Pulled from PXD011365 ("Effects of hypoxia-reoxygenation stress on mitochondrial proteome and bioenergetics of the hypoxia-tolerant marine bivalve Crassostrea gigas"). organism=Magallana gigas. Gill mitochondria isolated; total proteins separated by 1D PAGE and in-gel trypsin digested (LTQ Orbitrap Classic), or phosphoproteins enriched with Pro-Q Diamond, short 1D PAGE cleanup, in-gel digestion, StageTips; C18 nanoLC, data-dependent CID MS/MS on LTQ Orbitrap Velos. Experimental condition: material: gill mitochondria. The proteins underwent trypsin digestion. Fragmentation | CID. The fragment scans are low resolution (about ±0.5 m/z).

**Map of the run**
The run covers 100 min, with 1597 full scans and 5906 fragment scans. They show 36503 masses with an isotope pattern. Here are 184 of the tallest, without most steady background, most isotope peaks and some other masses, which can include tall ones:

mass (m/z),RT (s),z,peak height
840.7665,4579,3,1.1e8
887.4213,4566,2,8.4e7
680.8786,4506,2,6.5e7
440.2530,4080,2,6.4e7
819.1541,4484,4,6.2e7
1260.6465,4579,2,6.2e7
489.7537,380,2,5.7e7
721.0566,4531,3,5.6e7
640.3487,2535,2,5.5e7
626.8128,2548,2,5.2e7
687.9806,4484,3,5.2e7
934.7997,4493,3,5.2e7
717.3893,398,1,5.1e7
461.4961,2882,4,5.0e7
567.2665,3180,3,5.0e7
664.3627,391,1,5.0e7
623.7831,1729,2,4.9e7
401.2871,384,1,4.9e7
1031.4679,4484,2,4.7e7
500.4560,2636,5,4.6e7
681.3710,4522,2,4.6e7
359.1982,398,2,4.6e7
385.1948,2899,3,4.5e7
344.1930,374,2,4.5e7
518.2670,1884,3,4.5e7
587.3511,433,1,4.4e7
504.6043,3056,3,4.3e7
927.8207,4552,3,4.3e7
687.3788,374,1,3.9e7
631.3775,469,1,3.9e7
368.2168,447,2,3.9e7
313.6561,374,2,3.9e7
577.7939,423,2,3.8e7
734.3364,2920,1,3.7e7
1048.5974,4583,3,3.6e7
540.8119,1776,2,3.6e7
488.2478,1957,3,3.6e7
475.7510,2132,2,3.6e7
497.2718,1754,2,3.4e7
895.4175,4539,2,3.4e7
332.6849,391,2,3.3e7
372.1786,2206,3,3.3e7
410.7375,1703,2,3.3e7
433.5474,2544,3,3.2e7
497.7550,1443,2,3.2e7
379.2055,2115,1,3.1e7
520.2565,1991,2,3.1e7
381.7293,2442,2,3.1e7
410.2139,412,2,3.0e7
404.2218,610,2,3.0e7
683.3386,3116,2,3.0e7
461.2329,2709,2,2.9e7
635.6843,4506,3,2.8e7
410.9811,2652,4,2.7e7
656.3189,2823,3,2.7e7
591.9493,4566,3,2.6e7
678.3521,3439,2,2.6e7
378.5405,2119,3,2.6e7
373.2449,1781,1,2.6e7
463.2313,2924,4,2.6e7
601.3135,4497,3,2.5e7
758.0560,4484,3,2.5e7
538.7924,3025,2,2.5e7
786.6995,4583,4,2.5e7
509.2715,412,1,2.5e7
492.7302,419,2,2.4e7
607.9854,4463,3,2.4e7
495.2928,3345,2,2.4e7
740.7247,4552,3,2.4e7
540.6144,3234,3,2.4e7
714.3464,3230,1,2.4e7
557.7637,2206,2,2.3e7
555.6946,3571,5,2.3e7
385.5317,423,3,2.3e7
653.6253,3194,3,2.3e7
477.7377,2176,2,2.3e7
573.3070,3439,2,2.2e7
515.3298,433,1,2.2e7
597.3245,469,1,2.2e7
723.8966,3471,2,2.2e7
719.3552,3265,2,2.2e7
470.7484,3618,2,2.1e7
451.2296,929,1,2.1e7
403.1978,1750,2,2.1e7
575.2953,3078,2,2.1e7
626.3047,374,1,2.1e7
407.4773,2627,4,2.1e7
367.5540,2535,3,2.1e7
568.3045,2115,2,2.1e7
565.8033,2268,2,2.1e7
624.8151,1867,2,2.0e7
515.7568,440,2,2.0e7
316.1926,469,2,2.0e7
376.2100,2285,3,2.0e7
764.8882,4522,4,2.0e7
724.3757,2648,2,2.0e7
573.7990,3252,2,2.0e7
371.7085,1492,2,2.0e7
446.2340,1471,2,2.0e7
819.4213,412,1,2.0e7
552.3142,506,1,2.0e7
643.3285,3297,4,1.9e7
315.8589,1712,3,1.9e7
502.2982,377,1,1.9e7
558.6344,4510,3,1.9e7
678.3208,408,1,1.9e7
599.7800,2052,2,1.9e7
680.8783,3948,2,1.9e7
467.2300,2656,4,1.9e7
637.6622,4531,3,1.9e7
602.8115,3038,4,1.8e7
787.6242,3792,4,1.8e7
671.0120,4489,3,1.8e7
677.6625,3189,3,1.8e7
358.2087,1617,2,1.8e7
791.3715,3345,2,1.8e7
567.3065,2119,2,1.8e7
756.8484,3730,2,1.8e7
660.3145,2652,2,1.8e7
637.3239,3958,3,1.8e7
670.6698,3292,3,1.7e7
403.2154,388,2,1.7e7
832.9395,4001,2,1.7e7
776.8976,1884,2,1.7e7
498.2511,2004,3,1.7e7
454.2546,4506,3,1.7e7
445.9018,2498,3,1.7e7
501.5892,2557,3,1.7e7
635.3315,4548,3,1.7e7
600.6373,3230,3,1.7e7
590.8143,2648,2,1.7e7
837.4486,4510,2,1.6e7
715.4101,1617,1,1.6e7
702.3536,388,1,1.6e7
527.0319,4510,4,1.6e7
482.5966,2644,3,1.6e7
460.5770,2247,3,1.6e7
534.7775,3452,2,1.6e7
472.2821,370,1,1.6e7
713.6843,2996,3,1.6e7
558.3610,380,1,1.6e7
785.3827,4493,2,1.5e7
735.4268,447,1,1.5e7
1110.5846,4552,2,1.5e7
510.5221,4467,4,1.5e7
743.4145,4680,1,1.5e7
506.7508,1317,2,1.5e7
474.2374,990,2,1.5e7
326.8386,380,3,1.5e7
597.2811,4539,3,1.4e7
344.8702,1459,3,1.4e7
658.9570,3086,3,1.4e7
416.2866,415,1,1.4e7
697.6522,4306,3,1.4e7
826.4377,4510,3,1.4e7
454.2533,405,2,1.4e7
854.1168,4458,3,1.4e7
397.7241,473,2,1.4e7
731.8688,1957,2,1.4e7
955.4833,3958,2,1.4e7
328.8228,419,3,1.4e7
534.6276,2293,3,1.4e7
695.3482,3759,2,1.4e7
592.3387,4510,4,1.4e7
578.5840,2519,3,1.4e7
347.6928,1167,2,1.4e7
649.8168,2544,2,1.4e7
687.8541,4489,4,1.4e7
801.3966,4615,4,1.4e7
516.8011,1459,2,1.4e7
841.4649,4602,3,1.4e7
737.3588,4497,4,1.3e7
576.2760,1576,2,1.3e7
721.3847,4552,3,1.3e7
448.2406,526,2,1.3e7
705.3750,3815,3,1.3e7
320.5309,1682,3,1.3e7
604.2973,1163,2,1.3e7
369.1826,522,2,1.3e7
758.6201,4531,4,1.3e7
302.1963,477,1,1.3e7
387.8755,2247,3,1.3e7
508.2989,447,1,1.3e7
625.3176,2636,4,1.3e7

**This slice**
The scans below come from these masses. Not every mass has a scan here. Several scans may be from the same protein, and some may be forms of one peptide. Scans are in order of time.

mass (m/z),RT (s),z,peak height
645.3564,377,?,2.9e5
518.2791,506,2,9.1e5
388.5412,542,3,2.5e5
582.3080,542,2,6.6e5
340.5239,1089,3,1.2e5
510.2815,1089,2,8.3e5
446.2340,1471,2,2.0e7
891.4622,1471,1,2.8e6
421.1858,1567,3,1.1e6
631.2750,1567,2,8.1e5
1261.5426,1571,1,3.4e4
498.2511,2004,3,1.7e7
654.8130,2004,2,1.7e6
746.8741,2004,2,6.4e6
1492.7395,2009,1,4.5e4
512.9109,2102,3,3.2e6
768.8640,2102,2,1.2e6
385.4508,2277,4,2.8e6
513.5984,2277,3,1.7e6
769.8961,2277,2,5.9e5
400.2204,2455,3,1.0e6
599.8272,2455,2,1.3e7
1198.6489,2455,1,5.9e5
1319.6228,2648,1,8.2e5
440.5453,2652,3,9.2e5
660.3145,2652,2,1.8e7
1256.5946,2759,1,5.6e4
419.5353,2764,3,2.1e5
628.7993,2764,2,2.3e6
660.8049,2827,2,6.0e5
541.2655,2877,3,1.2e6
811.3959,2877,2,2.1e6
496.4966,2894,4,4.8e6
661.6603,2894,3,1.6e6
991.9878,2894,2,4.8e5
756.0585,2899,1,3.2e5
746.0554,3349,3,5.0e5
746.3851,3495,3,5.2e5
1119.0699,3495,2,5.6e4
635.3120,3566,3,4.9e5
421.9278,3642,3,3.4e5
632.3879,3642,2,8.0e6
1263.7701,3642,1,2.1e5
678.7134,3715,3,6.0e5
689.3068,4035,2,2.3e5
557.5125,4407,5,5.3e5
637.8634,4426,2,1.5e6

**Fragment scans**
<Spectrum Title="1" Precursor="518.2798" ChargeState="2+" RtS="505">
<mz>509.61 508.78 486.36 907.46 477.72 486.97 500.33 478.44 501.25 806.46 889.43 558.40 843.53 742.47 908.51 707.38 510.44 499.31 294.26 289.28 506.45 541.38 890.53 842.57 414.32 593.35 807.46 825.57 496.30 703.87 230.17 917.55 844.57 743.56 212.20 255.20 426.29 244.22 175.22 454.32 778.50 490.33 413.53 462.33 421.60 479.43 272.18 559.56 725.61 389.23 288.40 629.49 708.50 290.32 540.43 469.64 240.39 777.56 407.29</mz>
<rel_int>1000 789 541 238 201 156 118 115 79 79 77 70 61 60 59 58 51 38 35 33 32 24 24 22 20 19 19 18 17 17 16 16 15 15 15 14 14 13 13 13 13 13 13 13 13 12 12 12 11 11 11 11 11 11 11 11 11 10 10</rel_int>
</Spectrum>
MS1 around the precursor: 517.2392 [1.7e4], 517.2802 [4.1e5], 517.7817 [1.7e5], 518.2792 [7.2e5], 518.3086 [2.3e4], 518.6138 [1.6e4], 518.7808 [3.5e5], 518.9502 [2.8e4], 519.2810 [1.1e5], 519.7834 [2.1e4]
Peaks accounted for:
y2	294.26
y4	478.44
y4 M+1	479.43
prec-18^2+	509.61
b5-17	541.38
b5	558.40
b5 M+1	559.56
y6	707.38
y6 M+1	708.50
b7	742.47
b7 M+1	743.56
y7	806.46
y7 M+1	807.46
y8	907.46
y8 M+1	908.51
ID: KTVNDAIM(ox)K
Est. probability: 0.99
Source protein: Uncharacterized protein (CGI_10010434, K1QE43, Magallana gigas)

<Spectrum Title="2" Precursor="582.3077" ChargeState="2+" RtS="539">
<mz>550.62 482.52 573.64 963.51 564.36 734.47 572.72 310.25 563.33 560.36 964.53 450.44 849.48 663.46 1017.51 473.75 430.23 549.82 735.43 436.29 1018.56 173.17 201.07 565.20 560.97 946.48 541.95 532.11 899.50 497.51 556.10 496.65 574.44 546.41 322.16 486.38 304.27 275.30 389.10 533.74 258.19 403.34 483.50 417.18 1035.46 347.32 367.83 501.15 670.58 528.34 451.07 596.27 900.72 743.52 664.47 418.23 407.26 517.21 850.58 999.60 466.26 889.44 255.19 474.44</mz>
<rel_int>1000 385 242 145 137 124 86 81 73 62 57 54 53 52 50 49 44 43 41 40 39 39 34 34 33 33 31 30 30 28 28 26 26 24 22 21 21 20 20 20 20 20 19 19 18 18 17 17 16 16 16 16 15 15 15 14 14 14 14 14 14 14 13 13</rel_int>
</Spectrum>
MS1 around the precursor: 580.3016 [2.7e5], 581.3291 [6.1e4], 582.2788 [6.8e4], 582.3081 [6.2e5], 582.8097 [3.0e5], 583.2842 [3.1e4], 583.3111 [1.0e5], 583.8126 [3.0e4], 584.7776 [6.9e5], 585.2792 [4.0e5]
Peaks accounted for:
a2	173.17
b2	201.07
y2-17	258.19
y2	275.30
y3	403.34
b4	430.23
y8^2+	482.52
prec-18^2+	573.64
y5	663.46
y5 M+1	664.47
y6	734.47
y6 M+1	735.43
y7	849.48
y7 M+1	850.58
b8	889.44
y8-17	946.48
y8	963.51
y8 M+1	964.53
b9	1017.51
b9 M+1	1018.56
ID: TVNDAIM(ox)KQK
Est. probability: 0.99
Source protein: Uncharacterized protein (CGI_10010434, K1QE43, Magallana gigas)

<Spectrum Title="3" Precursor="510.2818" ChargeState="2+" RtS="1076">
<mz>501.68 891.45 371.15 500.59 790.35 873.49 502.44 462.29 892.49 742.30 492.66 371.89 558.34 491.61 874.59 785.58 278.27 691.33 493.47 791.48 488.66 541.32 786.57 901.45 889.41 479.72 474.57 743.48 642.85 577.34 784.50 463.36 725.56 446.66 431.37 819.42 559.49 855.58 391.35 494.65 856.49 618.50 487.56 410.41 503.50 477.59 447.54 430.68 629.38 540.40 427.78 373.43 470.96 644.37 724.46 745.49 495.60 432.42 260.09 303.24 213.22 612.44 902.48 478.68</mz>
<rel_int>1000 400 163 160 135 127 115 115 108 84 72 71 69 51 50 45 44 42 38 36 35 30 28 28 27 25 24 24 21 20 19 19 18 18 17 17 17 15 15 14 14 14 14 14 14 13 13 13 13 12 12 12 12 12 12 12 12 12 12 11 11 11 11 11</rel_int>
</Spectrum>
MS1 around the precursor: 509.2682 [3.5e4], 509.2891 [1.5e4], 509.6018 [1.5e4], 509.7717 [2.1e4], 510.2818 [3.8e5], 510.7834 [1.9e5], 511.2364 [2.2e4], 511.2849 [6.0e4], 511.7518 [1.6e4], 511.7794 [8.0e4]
Against scan 1, the neutral mass is about 16.00 Da lighter. Shared peaks include that scan's b5 and b7. Shifted by that mass: that scan's y2 to 278.27, y4 to 462.29, y6 to 691.33, y7 to 790.35, y8 to 891.45.
Peaks accounted for:
y2	278.27
y4	462.29
y4 M+1	463.36
prec-18^2+	501.68
b5-17	541.32
b5	558.34
b5 M+1	559.49
y5	577.34
y6	691.33
b7	742.30
b7 M+1	743.48
y7	790.35
y7 M+1	791.48
b8	873.49
b8 M+1	874.59
y8	891.45
y8 M+1	892.49
ID: KTVNDAIMK
Est. probability: 0.99
Source protein: Uncharacterized protein (CGI_10010434, K1QE43, Magallana gigas)

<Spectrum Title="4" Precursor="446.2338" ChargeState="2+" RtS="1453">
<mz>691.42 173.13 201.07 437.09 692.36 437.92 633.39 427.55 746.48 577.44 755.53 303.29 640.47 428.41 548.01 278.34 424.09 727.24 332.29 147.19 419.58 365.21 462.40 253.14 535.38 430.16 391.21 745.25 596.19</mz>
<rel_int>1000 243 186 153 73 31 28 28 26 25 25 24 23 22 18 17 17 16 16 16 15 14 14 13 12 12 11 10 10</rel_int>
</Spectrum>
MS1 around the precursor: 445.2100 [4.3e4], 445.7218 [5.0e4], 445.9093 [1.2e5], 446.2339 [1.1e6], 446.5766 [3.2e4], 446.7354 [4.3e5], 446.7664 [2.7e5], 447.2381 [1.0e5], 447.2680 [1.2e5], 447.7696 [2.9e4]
Against scan 2, the neutral mass is about 272.15 Da lighter. Shared peaks include that scan's b2. Shifted by that mass: scan 2's y7 to 577.44 (y5 here), y8 to 691.42 (y6 here).
Peaks accounted for:
y1	147.19
a2	173.13
b2	201.07
prec-18^2+	437.09
y5	577.44
y6	691.42
y6 M+1	692.36
ID: TVNDAIMK
Est. probability: 0.99
Source protein: Uncharacterized protein (CGI_10010434, K1QE43, Magallana gigas)

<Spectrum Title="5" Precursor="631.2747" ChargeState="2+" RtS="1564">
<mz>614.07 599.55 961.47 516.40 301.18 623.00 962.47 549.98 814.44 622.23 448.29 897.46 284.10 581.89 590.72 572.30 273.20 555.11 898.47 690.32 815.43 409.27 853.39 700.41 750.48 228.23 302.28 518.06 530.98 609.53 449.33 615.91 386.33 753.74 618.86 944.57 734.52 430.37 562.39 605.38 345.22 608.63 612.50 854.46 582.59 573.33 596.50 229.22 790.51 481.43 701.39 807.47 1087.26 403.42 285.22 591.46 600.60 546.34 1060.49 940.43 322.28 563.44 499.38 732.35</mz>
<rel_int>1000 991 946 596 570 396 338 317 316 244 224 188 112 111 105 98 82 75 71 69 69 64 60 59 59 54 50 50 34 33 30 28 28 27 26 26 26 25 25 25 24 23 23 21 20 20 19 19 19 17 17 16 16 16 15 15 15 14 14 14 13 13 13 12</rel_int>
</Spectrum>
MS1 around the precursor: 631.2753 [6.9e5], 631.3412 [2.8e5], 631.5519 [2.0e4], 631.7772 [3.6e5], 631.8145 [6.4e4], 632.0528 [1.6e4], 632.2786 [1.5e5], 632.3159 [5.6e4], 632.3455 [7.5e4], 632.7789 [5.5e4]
Peaks accounted for:
a2	273.20
b2-17	284.10
b2	301.18
y3	409.27
b3-18	430.37
b3	448.29
b3 M+1	449.33
y8^2+	549.98
b4	562.39
y4	572.30
y4 M+1	573.33
prec-18^2+	622.23
b5	690.32
y5	700.41
y5 M+1	701.39
y6	814.44
y6 M+1	815.43
b6	853.39
b6 M+1	854.46
b7	940.43
y7	961.47
y7 M+1	962.47
ID: YHFNQYSM(ox)R
Est. probability: 0.99
Source protein: Uncharacterized protein (CGI_10010434, K1QE43, Magallana gigas)

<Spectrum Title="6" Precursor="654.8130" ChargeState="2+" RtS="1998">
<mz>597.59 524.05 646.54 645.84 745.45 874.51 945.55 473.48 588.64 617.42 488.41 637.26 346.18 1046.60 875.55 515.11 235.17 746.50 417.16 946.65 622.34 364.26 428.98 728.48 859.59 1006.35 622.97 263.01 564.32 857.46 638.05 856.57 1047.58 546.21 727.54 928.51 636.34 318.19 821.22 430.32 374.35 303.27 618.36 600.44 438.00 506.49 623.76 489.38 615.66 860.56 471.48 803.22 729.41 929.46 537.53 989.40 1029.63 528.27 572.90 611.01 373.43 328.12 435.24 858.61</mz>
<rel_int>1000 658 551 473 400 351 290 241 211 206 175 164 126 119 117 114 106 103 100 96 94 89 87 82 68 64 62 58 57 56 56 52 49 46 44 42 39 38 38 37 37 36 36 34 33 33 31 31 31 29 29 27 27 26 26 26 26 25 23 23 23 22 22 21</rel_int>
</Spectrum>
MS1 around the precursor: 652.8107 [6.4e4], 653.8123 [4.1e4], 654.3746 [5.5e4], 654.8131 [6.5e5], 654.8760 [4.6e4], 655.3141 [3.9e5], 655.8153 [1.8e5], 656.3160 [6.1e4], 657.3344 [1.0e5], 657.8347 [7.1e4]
Peaks accounted for:
a2	235.17
y2	303.27
b3-18	346.18
b3	364.26
y3	374.35
b4-18	417.16
y7-18^2+	428.98
b4	435.24
y8^2+	473.48
y4	488.41
y4 M+1	489.38
y9^2+	524.05
b5-18	546.21
b5	564.32
y10^2+	597.59
y5-17	600.44
y5	617.42
y5 M+1	618.36
prec-18^2+	645.84
y6-18	727.54
y6-17	728.48
y6-17 M+1	729.41
y6	745.45
y6 M+1	746.50
y7-18	856.57
y7-17	857.46
y7-17 M+1	858.61
y7	874.51
y7 M+1	875.55
y8-17	928.51
y8-17 M+1	929.46
y8	945.55
y8 M+1	946.65
b9-17	989.40
y9-17	1029.63
y9	1046.60
y9 M+1	1047.58
ID: DFTAEQENAKR
Est. probability: 0.99
Source protein: Uncharacterized protein (CGI_10010434, K1QE43, Magallana gigas)

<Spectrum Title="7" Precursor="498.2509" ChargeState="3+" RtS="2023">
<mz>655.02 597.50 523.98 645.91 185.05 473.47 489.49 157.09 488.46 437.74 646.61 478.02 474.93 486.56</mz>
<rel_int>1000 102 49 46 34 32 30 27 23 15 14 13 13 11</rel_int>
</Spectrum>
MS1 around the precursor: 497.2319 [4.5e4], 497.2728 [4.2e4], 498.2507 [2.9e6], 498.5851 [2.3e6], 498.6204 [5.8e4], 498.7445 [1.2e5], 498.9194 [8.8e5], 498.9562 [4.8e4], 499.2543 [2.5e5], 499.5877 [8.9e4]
Compared with scan 6, the neutral mass is about 184.12 Da heavier. The two peak together, so the shorter may have broken off the longer in the ion source. Shared peaks include that scan's y4, y8^2+, y9^2+ and y10^2+.
Peaks accounted for:
b2	185.05
y8^2+	473.47
y4	488.46
y9^2+	523.98
y10^2+	597.50
y11-18^2+	645.91
y11^2+	655.02
ID: AIDFTAEQENAKR
Est. probability: 0.99
Source protein: Uncharacterized protein (CGI_10010434, K1QE43, Magallana gigas)

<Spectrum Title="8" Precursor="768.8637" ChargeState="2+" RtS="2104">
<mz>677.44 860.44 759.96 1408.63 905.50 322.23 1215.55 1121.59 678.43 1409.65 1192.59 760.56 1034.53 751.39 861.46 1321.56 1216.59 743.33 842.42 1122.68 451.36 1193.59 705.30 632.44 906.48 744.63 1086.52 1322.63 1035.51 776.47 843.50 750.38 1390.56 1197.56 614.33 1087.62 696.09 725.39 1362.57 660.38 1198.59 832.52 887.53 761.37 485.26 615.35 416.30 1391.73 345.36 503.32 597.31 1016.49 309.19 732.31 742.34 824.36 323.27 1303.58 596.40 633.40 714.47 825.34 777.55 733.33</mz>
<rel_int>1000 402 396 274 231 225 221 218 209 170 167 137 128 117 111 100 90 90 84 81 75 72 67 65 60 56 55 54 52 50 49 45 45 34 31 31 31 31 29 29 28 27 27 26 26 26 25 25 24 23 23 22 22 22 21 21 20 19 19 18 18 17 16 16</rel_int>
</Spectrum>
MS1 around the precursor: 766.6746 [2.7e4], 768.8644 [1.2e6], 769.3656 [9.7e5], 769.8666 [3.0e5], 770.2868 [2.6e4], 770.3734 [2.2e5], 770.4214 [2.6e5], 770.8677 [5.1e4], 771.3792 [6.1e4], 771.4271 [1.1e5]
Peaks accounted for:
y2	322.23
b3	345.36
b4	416.30
y3	451.36
b5-18	485.26
b5	503.32
b6-18	614.33
b6	632.44
b6 M+1	633.40
y5-17	660.38
y5	677.44
y5 M+1	678.43
b7-18	743.33
prec-18^2+	759.96
b7	761.37
y6	776.47
y6 M+1	777.55
a8	832.52
b8-18	842.42
b8	860.44
b8 M+1	861.46
y7-18	887.53
y7	905.50
y7 M+1	906.48
y8-18	1016.49
y8	1034.53
y8 M+1	1035.51
b10	1086.52
b10 M+1	1087.62
y9	1121.59
y9 M+1	1122.68
y10	1192.59
y10 M+1	1193.59
b11-18	1197.56
b11	1215.55
b11 M+1	1216.59
y11-18	1303.58
y11	1321.56
y11 M+1	1322.63
b12	1362.57
y12-18	1390.56
y12	1408.63
y12 M+1	1409.65
ID: KSEASEEVPEEFR
Est. probability: 0.99
Source protein: Selenoprotein F/M domain-containing protein (A0A8W8JX33, Magallana gigas)

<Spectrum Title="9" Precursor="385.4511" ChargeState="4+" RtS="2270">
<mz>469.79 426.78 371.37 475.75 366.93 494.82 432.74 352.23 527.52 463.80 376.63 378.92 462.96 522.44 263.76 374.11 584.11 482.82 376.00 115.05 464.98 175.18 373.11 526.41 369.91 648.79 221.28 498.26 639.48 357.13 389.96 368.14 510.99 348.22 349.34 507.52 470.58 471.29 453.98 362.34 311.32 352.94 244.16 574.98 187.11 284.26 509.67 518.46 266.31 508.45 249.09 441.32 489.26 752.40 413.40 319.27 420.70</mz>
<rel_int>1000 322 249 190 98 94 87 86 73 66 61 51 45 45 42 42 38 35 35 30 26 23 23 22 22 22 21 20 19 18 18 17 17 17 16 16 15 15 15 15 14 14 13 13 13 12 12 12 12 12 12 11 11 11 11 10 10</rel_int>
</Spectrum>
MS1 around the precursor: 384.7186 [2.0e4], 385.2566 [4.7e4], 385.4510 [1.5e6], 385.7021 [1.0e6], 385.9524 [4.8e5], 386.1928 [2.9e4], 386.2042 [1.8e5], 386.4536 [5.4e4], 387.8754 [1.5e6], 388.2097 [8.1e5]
Peaks accounted for:
b2	115.05
y4^2+	263.76
y8^3+	352.23
b4	373.11
y10-18^3+	426.78
y10^3+	432.74
y7^2+	462.96
y11-18^3+	469.79
y11^3+	475.75
y12^3+	494.82
y4	526.41
y8^2+	527.52
y9^2+	584.11
ID: GGEELERIELEHK
Est. probability: 0.99
Source protein: Selenoprotein F/M domain-containing protein (A0A8W8JX33, Magallana gigas)

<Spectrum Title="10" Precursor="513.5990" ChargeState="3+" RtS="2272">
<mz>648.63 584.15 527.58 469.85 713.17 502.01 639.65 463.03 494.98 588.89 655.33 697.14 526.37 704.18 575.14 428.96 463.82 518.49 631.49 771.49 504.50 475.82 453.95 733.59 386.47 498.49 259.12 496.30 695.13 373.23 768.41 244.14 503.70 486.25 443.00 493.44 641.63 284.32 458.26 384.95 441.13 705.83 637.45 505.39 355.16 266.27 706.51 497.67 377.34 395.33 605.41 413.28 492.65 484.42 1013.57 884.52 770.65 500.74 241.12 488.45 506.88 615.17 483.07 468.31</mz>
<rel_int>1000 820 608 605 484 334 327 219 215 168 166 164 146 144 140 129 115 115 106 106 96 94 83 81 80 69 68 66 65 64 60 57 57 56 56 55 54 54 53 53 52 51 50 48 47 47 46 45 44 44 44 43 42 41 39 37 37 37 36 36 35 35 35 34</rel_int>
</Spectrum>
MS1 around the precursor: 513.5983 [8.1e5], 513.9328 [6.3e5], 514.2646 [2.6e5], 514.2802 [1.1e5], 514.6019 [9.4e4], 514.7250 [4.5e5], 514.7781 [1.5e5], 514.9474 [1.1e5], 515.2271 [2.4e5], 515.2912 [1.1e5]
The same neutral mass as scan 9, at another charge and at about the same time. Recurring here: scan 9's b4, y4, y7^2+, y8^2+, y9^2+, y11^3+ and y12^3+.
Peaks accounted for:
b3	244.14
y2	284.32
b4-18	355.16
b4	373.23
y6^2+	384.95
b7^2+	386.47
y3-18	395.33
y3	413.28
b8^2+	443.00
y7-18^2+	453.95
y7^2+	463.03
b5-18	468.31
y11^3+	475.82
b5	486.25
y12^3+	494.98
y8-18^2+	518.49
y4	526.37
y8^2+	527.58
y9-18^2+	575.14
y9^2+	584.15
b6	615.17
y5-18	637.45
y10^2+	648.63
y5	655.33
b12^2+	697.14
y11-18^2+	704.18
y11^2+	713.17
y6	768.41
b7	771.49
b8	884.52
b9	1013.57
ID: GGEELERIELEHK
Est. probability: 0.99
Source protein: Selenoprotein F/M domain-containing protein (A0A8W8JX33, Magallana gigas)

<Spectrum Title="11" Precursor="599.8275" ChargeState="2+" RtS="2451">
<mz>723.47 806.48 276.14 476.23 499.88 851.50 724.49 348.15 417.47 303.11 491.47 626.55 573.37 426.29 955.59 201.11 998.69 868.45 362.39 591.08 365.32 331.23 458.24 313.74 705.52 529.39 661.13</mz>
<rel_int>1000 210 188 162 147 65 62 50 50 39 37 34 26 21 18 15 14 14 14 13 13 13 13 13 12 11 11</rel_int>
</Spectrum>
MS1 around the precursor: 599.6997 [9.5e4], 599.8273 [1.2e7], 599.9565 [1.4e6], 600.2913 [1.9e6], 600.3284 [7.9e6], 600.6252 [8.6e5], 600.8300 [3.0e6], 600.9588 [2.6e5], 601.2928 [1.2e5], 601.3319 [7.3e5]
Peaks accounted for:
b2	201.11
b3	348.15
y8-18^2+	417.47
y8^2+	426.29
b4-18	458.24
b4	476.23
y9^2+	499.88
b5	573.37
y6	626.55
y7	723.47
y7 M+1	724.49
b8	868.45
b9	955.59
ID: SLFQPPPTSPK
Est. probability: 0.99
Source protein: a variant or close relative of Uncharacterized protein (CGI_10010434, K1QE43, Magallana gigas)

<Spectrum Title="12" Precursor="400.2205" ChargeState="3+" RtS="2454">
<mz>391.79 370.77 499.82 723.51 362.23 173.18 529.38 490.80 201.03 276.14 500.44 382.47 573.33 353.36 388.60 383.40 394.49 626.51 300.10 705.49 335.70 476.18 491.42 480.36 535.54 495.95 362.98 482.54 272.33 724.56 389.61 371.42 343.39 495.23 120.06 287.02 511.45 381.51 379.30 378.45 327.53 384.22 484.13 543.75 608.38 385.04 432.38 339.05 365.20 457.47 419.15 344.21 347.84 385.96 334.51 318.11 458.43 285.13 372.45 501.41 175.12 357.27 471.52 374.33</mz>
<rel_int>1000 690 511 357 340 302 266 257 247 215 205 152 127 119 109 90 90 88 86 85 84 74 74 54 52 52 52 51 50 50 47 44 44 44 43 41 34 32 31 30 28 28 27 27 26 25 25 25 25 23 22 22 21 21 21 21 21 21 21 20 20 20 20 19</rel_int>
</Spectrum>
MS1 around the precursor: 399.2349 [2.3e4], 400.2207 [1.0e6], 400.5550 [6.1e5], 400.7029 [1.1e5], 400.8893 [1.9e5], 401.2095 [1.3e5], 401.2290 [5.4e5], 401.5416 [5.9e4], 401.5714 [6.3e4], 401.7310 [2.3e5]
Same neutral mass as scan 11, in a different charge state and at about the same time. Recurring here: scan 11's b2, b4, b5, y6, y7 and y9^2+.
Peaks accounted for:
imm(F)	120.06
a2	173.18
b2	201.03
b6^2+	335.70
y7-18^2+	353.36
y7^2+	362.23
prec-18^3+	394.49
y4	432.38
b4	476.18
y9-18^2+	490.80
y9^2+	499.82
y5	529.38
b5	573.33
y6	626.51
y7	723.51
y7 M+1	724.56
ID: SLFQPPPTSPK
Est. probability: 0.98
Source protein: a variant or close relative of Uncharacterized protein (CGI_10010434, K1QE43, Magallana gigas)

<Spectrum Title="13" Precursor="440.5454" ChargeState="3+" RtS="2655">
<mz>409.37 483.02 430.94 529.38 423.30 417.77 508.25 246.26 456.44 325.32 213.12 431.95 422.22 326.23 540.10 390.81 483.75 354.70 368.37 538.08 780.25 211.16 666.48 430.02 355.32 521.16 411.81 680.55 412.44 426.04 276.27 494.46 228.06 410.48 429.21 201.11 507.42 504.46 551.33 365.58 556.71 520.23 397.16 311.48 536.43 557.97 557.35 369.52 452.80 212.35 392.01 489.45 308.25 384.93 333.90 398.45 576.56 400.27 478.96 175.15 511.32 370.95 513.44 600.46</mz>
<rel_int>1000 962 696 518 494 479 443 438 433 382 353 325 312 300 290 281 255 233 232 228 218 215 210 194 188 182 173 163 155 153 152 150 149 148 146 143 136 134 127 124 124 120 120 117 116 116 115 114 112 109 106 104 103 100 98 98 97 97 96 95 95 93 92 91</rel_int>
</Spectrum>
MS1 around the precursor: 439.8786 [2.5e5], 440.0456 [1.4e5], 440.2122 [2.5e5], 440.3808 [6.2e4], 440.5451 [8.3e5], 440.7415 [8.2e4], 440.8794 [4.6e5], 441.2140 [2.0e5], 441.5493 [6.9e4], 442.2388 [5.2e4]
Peaks accounted for:
y1	175.15
y2	246.26
b5^2+	333.90
b6^2+	390.81
y3	409.37
y3 M+1	410.48
b7^2+	456.44
y8^2+	529.38
b8^2+ or b4	538.08
y4	540.10
b6	780.25
ID: YVFQQNMYAR
Est. probability: 0.99
Source protein: Uncharacterized protein (CGI_10010434, K1QE43, Magallana gigas)

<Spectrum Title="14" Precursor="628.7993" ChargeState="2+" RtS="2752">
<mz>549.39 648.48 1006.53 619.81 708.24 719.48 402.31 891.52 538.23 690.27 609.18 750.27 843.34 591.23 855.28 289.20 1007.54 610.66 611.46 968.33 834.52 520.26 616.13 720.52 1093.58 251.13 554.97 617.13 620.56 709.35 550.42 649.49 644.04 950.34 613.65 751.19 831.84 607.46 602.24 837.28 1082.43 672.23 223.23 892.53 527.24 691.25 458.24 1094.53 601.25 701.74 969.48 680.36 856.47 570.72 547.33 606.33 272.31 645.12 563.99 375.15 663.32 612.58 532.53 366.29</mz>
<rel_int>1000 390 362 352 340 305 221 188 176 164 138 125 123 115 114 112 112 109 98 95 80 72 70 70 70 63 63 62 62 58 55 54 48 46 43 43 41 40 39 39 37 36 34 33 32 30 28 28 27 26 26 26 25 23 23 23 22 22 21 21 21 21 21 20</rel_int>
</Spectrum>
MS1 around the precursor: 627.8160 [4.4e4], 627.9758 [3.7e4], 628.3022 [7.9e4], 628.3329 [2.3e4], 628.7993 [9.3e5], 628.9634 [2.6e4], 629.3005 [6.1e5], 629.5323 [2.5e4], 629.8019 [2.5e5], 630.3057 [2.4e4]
Peaks accounted for:
a2	223.23
b2	251.13
y2	289.20
b3	366.29
y3	402.31
b5-18	520.26
b5	538.23
y10^2+	547.33
y4	549.39
y4 M+1	550.42
b6-18	591.23
b6	609.18
prec-18^2+	619.81
y5	648.48
y5 M+1	649.49
a7	680.36
b7-18	690.27
b7-18 M+1	691.25
b7	708.24
b7 M+1	709.35
y6	719.48
y6 M+1	720.52
y7	834.52
b8	855.28
b8 M+1	856.47
y8	891.52
y8 M+1	892.53
y9	1006.53
y9 M+1	1007.54
b10	1082.43
y10	1093.58
y10 M+1	1094.53
ID: YSDGDAVFLNR
Est. probability: 0.99
Source protein: Uncharacterized protein (A0A8W8MSD5, Magallana gigas)

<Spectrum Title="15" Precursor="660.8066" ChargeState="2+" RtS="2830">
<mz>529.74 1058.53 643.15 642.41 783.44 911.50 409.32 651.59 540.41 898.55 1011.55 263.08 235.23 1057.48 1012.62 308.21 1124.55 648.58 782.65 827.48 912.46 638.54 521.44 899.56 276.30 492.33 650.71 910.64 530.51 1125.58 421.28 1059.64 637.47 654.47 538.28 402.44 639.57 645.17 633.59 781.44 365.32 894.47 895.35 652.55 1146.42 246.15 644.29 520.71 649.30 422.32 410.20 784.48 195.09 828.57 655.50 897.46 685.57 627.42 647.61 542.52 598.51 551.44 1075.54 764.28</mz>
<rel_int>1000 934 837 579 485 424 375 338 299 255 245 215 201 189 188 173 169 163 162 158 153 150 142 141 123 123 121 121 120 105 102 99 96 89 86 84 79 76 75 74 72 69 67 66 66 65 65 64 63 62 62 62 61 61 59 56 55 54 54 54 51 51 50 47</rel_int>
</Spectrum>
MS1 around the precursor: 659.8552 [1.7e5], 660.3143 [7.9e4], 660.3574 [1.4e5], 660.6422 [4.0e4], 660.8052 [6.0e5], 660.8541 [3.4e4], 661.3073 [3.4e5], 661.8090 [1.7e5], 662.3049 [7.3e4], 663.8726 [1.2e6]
Against scan 13, the neutral mass is about 0.98 Da heavier. The peaks in common include scan 13's y3, y4 and y8^2+.
Peaks accounted for:
a2	235.23
b2	263.08
y3	409.32
y8^2+	529.74
b4	538.28
y4	540.41
b5-17	649.30
prec-18^2+	651.59
b6	781.44
y6	783.44
y6 M+1	784.48
y7	911.50
b8-18	1057.48
y8	1058.53
y8 M+1	1059.64
b8	1075.54
ID: YVFQQN(deam)MYAR
Est. probability: 0.65
Could also be: YVFQQ(deam)NMYAR, probability 0.30
Localization is not certain.
Source protein: Uncharacterized protein (CGI_10010434, K1QE43, Magallana gigas)

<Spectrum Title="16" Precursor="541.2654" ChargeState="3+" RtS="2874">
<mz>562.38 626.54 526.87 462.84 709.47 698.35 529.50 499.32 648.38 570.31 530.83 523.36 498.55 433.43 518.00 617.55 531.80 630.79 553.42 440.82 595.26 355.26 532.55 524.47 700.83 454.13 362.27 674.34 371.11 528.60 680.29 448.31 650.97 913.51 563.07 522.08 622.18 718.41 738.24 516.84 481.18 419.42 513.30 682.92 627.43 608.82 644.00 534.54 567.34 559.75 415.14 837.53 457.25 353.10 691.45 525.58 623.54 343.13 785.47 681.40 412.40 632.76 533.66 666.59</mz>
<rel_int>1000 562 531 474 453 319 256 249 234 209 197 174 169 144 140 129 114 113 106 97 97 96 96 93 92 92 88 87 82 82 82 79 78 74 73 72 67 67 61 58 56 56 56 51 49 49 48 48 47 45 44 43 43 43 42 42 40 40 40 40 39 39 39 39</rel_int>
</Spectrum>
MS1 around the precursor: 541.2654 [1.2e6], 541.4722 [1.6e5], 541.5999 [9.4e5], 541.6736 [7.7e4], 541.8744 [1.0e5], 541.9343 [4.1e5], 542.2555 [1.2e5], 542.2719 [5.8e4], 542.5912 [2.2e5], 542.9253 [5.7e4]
Peaks accounted for:
y7^2+	355.26
y4	362.27
y8^2+	419.42
y5	433.43
b10^2+	457.25
y9^2+	462.84
y10^2+	498.55
b5	499.32
y11-18^2+	518.00
y11^2+	526.87
b11^2+	530.83
y12-18^2+ or b6-17	553.42
y6	562.38
b6	570.31
b12^2+	595.26
y13-18^2+	617.55
y13^2+	626.54
b13^2+	630.79
b14^2+	674.34
y14^2+	682.92
y7-18	691.45
b8	698.35
y7	709.47
y15^2+	718.41
b9	785.47
y8	837.53
b10	913.51
ID: ADALQAGASQFEASAGK
Est. probability: 0.99
Source protein: V-SNARE coiled-coil homology domain-containing protein (A0A8W8K4R1, Magallana gigas)

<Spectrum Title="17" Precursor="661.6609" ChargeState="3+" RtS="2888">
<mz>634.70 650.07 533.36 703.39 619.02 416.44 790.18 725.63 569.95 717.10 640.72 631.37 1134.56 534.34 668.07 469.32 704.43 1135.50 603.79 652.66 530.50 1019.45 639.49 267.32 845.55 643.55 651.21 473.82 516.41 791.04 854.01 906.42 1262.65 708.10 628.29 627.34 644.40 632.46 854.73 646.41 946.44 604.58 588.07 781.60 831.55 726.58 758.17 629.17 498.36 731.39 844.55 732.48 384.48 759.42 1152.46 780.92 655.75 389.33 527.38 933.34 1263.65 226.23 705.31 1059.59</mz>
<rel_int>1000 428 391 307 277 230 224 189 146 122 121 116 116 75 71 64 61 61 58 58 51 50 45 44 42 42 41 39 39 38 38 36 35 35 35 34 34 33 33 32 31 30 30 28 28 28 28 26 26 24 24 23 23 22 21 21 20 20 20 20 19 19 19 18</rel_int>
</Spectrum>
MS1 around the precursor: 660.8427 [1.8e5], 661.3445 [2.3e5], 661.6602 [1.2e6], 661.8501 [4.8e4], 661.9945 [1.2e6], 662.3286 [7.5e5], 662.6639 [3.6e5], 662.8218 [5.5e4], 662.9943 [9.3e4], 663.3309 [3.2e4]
Peaks accounted for:
b6^2+	389.33
y7^2+	416.44
y8^2+	473.82
y9^2+	530.50
y4	533.36
y14^3+	569.95
y15^3+	619.02
b5-18	631.37
b5-18 M+1	632.46
b10^2+	640.72
y5	646.41
y11^2+	668.07
y6	703.39
y6 M+1	704.43
b12-18^2+ or y12-17^2+	717.10
y12^2+	725.63
y13^2+	790.18
y7	831.55
y14^2+	854.01
b7-18	906.42
y8	946.44
y9	1059.59
b9-18	1134.56
b9-18 M+1	1135.50
b9	1152.46
b10-18	1262.65
ID: EFKEDQFLDKGLPM(ox)NR
Est. probability: 0.99
Source protein: Uncharacterized protein (CGI_10010434, K1QE43, Magallana gigas)

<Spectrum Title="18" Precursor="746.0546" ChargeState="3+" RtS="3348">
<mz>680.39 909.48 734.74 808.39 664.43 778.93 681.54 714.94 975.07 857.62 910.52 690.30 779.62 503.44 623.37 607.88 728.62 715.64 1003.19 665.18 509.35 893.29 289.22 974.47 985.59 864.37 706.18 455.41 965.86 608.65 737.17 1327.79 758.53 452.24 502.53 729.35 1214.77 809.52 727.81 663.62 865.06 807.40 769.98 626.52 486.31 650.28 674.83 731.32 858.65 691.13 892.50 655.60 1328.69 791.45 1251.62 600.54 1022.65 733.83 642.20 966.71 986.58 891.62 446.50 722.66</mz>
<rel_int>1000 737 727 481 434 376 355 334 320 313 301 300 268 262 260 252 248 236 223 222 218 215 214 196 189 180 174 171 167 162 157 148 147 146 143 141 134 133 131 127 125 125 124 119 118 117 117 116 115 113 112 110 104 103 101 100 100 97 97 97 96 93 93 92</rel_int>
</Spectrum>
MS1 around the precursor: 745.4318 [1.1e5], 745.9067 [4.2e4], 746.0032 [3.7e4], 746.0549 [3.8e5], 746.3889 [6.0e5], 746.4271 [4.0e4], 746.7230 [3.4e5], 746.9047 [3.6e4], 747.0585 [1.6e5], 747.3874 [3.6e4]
Peaks accounted for:
y3	289.22
y4	452.24
y9^2+	455.41
y5	509.35
b11^2+	607.88
y6	623.37
y13^2+	626.52
b12-18^2+	655.60
b12^2+	664.43
y7	680.39
y7 M+1	681.54
y14^2+	690.30
b13-18^2+	706.18
b13^2+	714.94
b6	758.53
b14-18^2+	769.98
b14^2+	778.93
y8-17	791.45
b15^2+	807.40
y8	808.39
y8 M+1	809.52
b7	857.62
b7 M+1	858.65
y9-17	892.50
b17^2+	893.29
y9	909.48
y9 M+1	910.52
b18^2+	974.47
b8	985.59
b8 M+1	986.58
b19^2+	1003.19
y10 or b20-18^2+	1022.65
b11	1214.77
y13	1251.62
b12	1327.79
b12 M+1	1328.69
ID: IIRDFIVQGGDITQGNGYGGR
Est. probability: 0.99
Source protein: Peptidyl-prolyl cis-trans isomerase (CGI_10024274, K1PY48, Magallana gigas)

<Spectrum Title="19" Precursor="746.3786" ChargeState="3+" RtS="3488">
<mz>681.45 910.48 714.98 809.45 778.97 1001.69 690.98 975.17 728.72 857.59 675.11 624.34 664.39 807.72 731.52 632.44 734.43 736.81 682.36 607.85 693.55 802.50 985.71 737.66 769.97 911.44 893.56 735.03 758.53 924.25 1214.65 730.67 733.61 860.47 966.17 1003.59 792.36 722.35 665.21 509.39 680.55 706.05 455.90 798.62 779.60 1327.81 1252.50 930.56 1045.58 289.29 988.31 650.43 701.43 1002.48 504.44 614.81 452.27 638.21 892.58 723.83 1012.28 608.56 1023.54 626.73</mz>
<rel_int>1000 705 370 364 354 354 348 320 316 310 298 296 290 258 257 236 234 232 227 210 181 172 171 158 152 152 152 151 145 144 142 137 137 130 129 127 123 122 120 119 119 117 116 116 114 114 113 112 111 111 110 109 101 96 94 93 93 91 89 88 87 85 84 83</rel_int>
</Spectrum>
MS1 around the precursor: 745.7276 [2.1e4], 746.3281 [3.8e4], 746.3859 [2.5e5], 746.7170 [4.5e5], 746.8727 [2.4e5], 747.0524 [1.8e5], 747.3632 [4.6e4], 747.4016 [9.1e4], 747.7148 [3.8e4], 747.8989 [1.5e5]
Compared with scan 18, the neutral mass is about 0.97 Da heavier. Recurring here: scan 18's b15^2+, b17^2+, b19^2+, y3, y4, y5, y9^2+ and y13^2+.
Peaks accounted for:
y3	289.29
y4	452.27
y9^2+	455.90
y5	509.39
b11^2+	607.85
y6	624.34
y13^2+	626.73
y7-17 or b12^2+	664.39
y7	681.45
y7 M+1	682.36
y14^2+	690.98
b13-18^2+	706.05
b13^2+	714.98
y15-18^2+	731.52
b6	758.53
b14-18^2+	769.97
b14^2+	778.97
y8-17	792.36
b15-18^2+	798.62
b15^2+	807.72
y8	809.45
b7	857.59
b17^2+	893.56
y9	910.48
y9 M+1	911.44
b18-18^2+	966.17
b18^2+	975.17
b8	985.71
b19^2+	1003.59
y10	1023.54
b11	1214.65
y13	1252.50
b12	1327.81
ID: IIRDFIVQGGDITQGN(deam)GYGGR
Est. probability: 0.90
Source protein: Peptidyl-prolyl cis-trans isomerase (CGI_10024274, K1PY48, Magallana gigas)

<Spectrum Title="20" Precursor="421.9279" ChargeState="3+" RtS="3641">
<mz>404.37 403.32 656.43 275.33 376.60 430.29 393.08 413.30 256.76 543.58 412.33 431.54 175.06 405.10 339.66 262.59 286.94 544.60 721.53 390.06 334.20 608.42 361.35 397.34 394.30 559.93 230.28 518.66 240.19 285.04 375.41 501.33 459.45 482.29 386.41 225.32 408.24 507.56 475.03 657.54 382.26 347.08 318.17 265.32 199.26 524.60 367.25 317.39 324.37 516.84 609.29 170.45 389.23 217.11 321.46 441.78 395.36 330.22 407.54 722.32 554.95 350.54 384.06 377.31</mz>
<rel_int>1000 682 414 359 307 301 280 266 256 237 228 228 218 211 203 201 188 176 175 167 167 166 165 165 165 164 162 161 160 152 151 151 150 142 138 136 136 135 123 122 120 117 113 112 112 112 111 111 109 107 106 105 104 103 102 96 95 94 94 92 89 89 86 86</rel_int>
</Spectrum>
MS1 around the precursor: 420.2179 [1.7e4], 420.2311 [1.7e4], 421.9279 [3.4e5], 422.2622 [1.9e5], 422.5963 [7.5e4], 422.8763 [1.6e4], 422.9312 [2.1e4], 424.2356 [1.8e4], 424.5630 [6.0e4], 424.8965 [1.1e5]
Peaks accounted for:
b6^2+	240.19
y3	317.39
b8^2+	361.35
b5	382.26
y4	430.29
y5	543.58
b7	608.42
y6	656.43
y6 M+1	657.54
b8	721.53
ID: VGGAPPELILIGK
Est. probability: 0.98
Source protein: Selenoprotein F/M domain-containing protein (A0A8W8JX33, Magallana gigas)

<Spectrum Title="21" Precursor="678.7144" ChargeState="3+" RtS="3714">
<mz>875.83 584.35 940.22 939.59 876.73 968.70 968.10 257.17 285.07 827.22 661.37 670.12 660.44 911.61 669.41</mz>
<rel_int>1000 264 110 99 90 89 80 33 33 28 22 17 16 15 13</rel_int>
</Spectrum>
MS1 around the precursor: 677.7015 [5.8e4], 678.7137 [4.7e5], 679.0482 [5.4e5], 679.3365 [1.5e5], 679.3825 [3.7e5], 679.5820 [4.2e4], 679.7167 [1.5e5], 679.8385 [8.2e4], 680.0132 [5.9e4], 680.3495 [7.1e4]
Peaks accounted for:
a4	257.17
b4	285.07
y16^3+	584.35
y15^2+	827.22
y16^2+	875.83
y18^2+	939.59
y19^2+	968.10
ID: VGGAPPELILIGKGGEELER
Est. probability: 0.60
Source protein: Selenoprotein F/M domain-containing protein (A0A8W8JX33, Magallana gigas), if the peptide is right

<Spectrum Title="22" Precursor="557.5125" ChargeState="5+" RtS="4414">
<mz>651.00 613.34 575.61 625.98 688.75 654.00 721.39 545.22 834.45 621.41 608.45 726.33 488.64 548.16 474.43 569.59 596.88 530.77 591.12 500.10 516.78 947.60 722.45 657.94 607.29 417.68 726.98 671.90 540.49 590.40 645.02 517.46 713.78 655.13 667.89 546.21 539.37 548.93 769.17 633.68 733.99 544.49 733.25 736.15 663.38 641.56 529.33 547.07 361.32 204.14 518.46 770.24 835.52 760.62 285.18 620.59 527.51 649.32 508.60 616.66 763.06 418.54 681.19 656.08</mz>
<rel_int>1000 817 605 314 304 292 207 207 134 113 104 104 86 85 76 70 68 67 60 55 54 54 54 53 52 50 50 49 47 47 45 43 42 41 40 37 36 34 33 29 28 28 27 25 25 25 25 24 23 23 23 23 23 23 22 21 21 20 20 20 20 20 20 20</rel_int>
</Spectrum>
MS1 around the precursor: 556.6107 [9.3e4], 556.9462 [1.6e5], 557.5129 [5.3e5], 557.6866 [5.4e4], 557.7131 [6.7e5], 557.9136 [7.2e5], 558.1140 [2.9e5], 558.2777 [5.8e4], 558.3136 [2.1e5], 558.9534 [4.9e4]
Peaks accounted for:
b4	285.18
y15^3+	575.61
b7	608.45
y16^3+	613.34
y17^3+	651.00
y18^3+	688.75
b8	721.39
b8 M+1	722.45
y19^3+	726.33
b10	947.60
ID: VGGAPPELILIGKGGEELERIELEHK
Est. probability: 0.90
Source protein: Selenoprotein F/M domain-containing protein (A0A8W8JX33, Magallana gigas)

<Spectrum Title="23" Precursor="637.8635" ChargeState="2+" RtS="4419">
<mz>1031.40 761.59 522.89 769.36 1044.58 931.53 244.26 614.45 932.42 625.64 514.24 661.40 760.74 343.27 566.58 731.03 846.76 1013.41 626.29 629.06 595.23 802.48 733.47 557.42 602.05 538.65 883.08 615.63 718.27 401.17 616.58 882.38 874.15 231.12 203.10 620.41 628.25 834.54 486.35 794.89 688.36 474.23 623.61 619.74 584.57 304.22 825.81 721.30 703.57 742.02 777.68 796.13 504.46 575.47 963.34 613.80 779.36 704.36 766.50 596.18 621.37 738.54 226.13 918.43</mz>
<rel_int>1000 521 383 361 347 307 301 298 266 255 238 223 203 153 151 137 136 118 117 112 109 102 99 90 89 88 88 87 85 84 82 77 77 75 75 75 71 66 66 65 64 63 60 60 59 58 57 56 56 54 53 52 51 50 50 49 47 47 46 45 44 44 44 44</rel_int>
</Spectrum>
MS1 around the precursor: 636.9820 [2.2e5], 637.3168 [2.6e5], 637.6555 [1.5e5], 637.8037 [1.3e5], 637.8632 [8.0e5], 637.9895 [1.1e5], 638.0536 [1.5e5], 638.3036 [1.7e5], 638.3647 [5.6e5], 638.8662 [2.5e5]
Peaks accounted for:
a2	203.10
y2-18	226.13
b2	231.12
y2	244.26
y3	343.27
b4	401.17
a5	486.35
b5	514.24
y10^2+	522.89
y5	557.42
y6	614.45
y6 M+1	615.63
prec-18^2+	629.06
b6	661.40
b7	718.27
y7	761.59
y9	931.53
b10	1031.40
y10	1044.58
ID: MVIGLFGDVVPK
Est. probability: 0.99
Source protein: Peptidyl-prolyl cis-trans isomerase (CGI_10024274, K1PY48, Magallana gigas)

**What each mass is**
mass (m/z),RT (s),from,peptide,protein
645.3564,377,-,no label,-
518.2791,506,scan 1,KTVNDAIM(ox)K,Uncharacterized protein (K1QE43)
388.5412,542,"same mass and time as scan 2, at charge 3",TVNDAIM(ox)KQK,Uncharacterized protein (K1QE43)
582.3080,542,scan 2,TVNDAIM(ox)KQK,Uncharacterized protein (K1QE43)
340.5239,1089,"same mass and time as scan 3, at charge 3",KTVNDAIMK,Uncharacterized protein (K1QE43)
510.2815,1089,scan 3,KTVNDAIMK,Uncharacterized protein (K1QE43)
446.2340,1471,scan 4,TVNDAIMK,Uncharacterized protein (K1QE43)
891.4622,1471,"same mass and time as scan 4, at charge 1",TVNDAIMK,Uncharacterized protein (K1QE43)
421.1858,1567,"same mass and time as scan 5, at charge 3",YHFNQYSM(ox)R,Uncharacterized protein (K1QE43)
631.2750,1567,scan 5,YHFNQYSM(ox)R,Uncharacterized protein (K1QE43)
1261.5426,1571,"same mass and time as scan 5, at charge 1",YHFNQYSM(ox)R,Uncharacterized protein (K1QE43)
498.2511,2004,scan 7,AIDFTAEQENAKR,Uncharacterized protein (K1QE43)
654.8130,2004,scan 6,DFTAEQENAKR,Uncharacterized protein (K1QE43)
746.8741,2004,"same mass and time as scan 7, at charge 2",AIDFTAEQENAKR,Uncharacterized protein (K1QE43)
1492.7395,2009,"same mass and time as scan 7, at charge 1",AIDFTAEQENAKR,Uncharacterized protein (K1QE43)
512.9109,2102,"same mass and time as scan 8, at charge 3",KSEASEEVPEEFR,Selenoprotein F/M domain-containing protein (A0A8W8JX33)
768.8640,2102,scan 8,KSEASEEVPEEFR,Selenoprotein F/M domain-containing protein (A0A8W8JX33)
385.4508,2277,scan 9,GGEELERIELEHK,Selenoprotein F/M domain-containing protein (A0A8W8JX33)
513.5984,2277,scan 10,GGEELERIELEHK,Selenoprotein F/M domain-containing protein (A0A8W8JX33)
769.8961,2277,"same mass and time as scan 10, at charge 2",GGEELERIELEHK,Selenoprotein F/M domain-containing protein (A0A8W8JX33)
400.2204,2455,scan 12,SLFQPPPTSPK,a variant or close relative of Uncharacterized protein (K1QE43)
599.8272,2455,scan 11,SLFQPPPTSPK,a variant or close relative of Uncharacterized protein (K1QE43)
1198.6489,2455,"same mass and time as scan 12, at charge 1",SLFQPPPTSPK,a variant or close relative of Uncharacterized protein (K1QE43)
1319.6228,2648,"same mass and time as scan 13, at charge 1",YVFQQNMYAR,Uncharacterized protein (K1QE43)
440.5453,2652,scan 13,YVFQQNMYAR,Uncharacterized protein (K1QE43)
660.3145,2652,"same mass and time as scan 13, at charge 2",YVFQQNMYAR,Uncharacterized protein (K1QE43)
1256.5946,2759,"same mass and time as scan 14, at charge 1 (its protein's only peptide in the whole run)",YSDGDAVFLNR,Uncharacterized protein (A0A8W8MSD5) (rests on one peptide)
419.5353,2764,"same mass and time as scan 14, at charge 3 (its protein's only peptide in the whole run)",YSDGDAVFLNR,Uncharacterized protein (A0A8W8MSD5) (rests on one peptide)
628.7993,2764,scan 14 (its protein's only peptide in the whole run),YSDGDAVFLNR,Uncharacterized protein (A0A8W8MSD5) (rests on one peptide)
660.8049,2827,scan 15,YVFQQN(deam)MYAR (site uncertain),Uncharacterized protein (K1QE43)
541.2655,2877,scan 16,ADALQAGASQFEASAGK,V-SNARE coiled-coil homology domain-containing protein (A0A8W8K4R1)
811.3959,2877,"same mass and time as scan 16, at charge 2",ADALQAGASQFEASAGK,V-SNARE coiled-coil homology domain-containing protein (A0A8W8K4R1)
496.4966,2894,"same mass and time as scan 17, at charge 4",EFKEDQFLDKGLPM(ox)NR,Uncharacterized protein (K1QE43)
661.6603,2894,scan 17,EFKEDQFLDKGLPM(ox)NR,Uncharacterized protein (K1QE43)
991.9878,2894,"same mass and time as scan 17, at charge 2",EFKEDQFLDKGLPM(ox)NR,Uncharacterized protein (K1QE43)
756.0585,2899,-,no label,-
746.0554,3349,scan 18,IIRDFIVQGGDITQGNGYGGR,Peptidyl-prolyl cis-trans isomerase (K1PY48)
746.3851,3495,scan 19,IIRDFIVQGGDITQGN(deam)GYGGR,Peptidyl-prolyl cis-trans isomerase (K1PY48)
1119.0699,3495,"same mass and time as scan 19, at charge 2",IIRDFIVQGGDITQGN(deam)GYGGR,Peptidyl-prolyl cis-trans isomerase (K1PY48)
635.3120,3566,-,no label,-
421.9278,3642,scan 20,VGGAPPELILIGK,Selenoprotein F/M domain-containing protein (A0A8W8JX33)
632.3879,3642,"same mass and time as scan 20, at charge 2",VGGAPPELILIGK,Selenoprotein F/M domain-containing protein (A0A8W8JX33)
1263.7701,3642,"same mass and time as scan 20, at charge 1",VGGAPPELILIGK,Selenoprotein F/M domain-containing protein (A0A8W8JX33)
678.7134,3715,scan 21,VGGAPPELILIGKGGEELER (uncertain),"Selenoprotein F/M domain-containing protein (A0A8W8JX33), if the peptide is right"
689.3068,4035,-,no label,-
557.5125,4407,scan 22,VGGAPPELILIGKGGEELERIELEHK,Selenoprotein F/M domain-containing protein (A0A8W8JX33)
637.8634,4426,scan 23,MVIGLFGDVVPK,Peptidyl-prolyl cis-trans isomerase (K1PY48)

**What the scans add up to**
- Scans 1, 2, 3, 4, 5, 6, 7, 11, 12, 13, 15 and 17: 9 peptides of Uncharacterized protein (CGI_10010434, K1QE43, Magallana gigas) or of its close relatives.
- Scans 8, 9, 10, 20 and 22: 4 peptides of Selenoprotein F/M domain-containing protein (A0A8W8JX33, Magallana gigas). These scans cover residues 82-107 and 124-136 of its 146 residues. Scan 21 may belong here too.
- Scans 18, 19 and 23: 2 peptides of Peptidyl-prolyl cis-trans isomerase (CGI_10024274, K1PY48, Magallana gigas). These scans cover residues 50-61 and 91-111 of its 216 residues.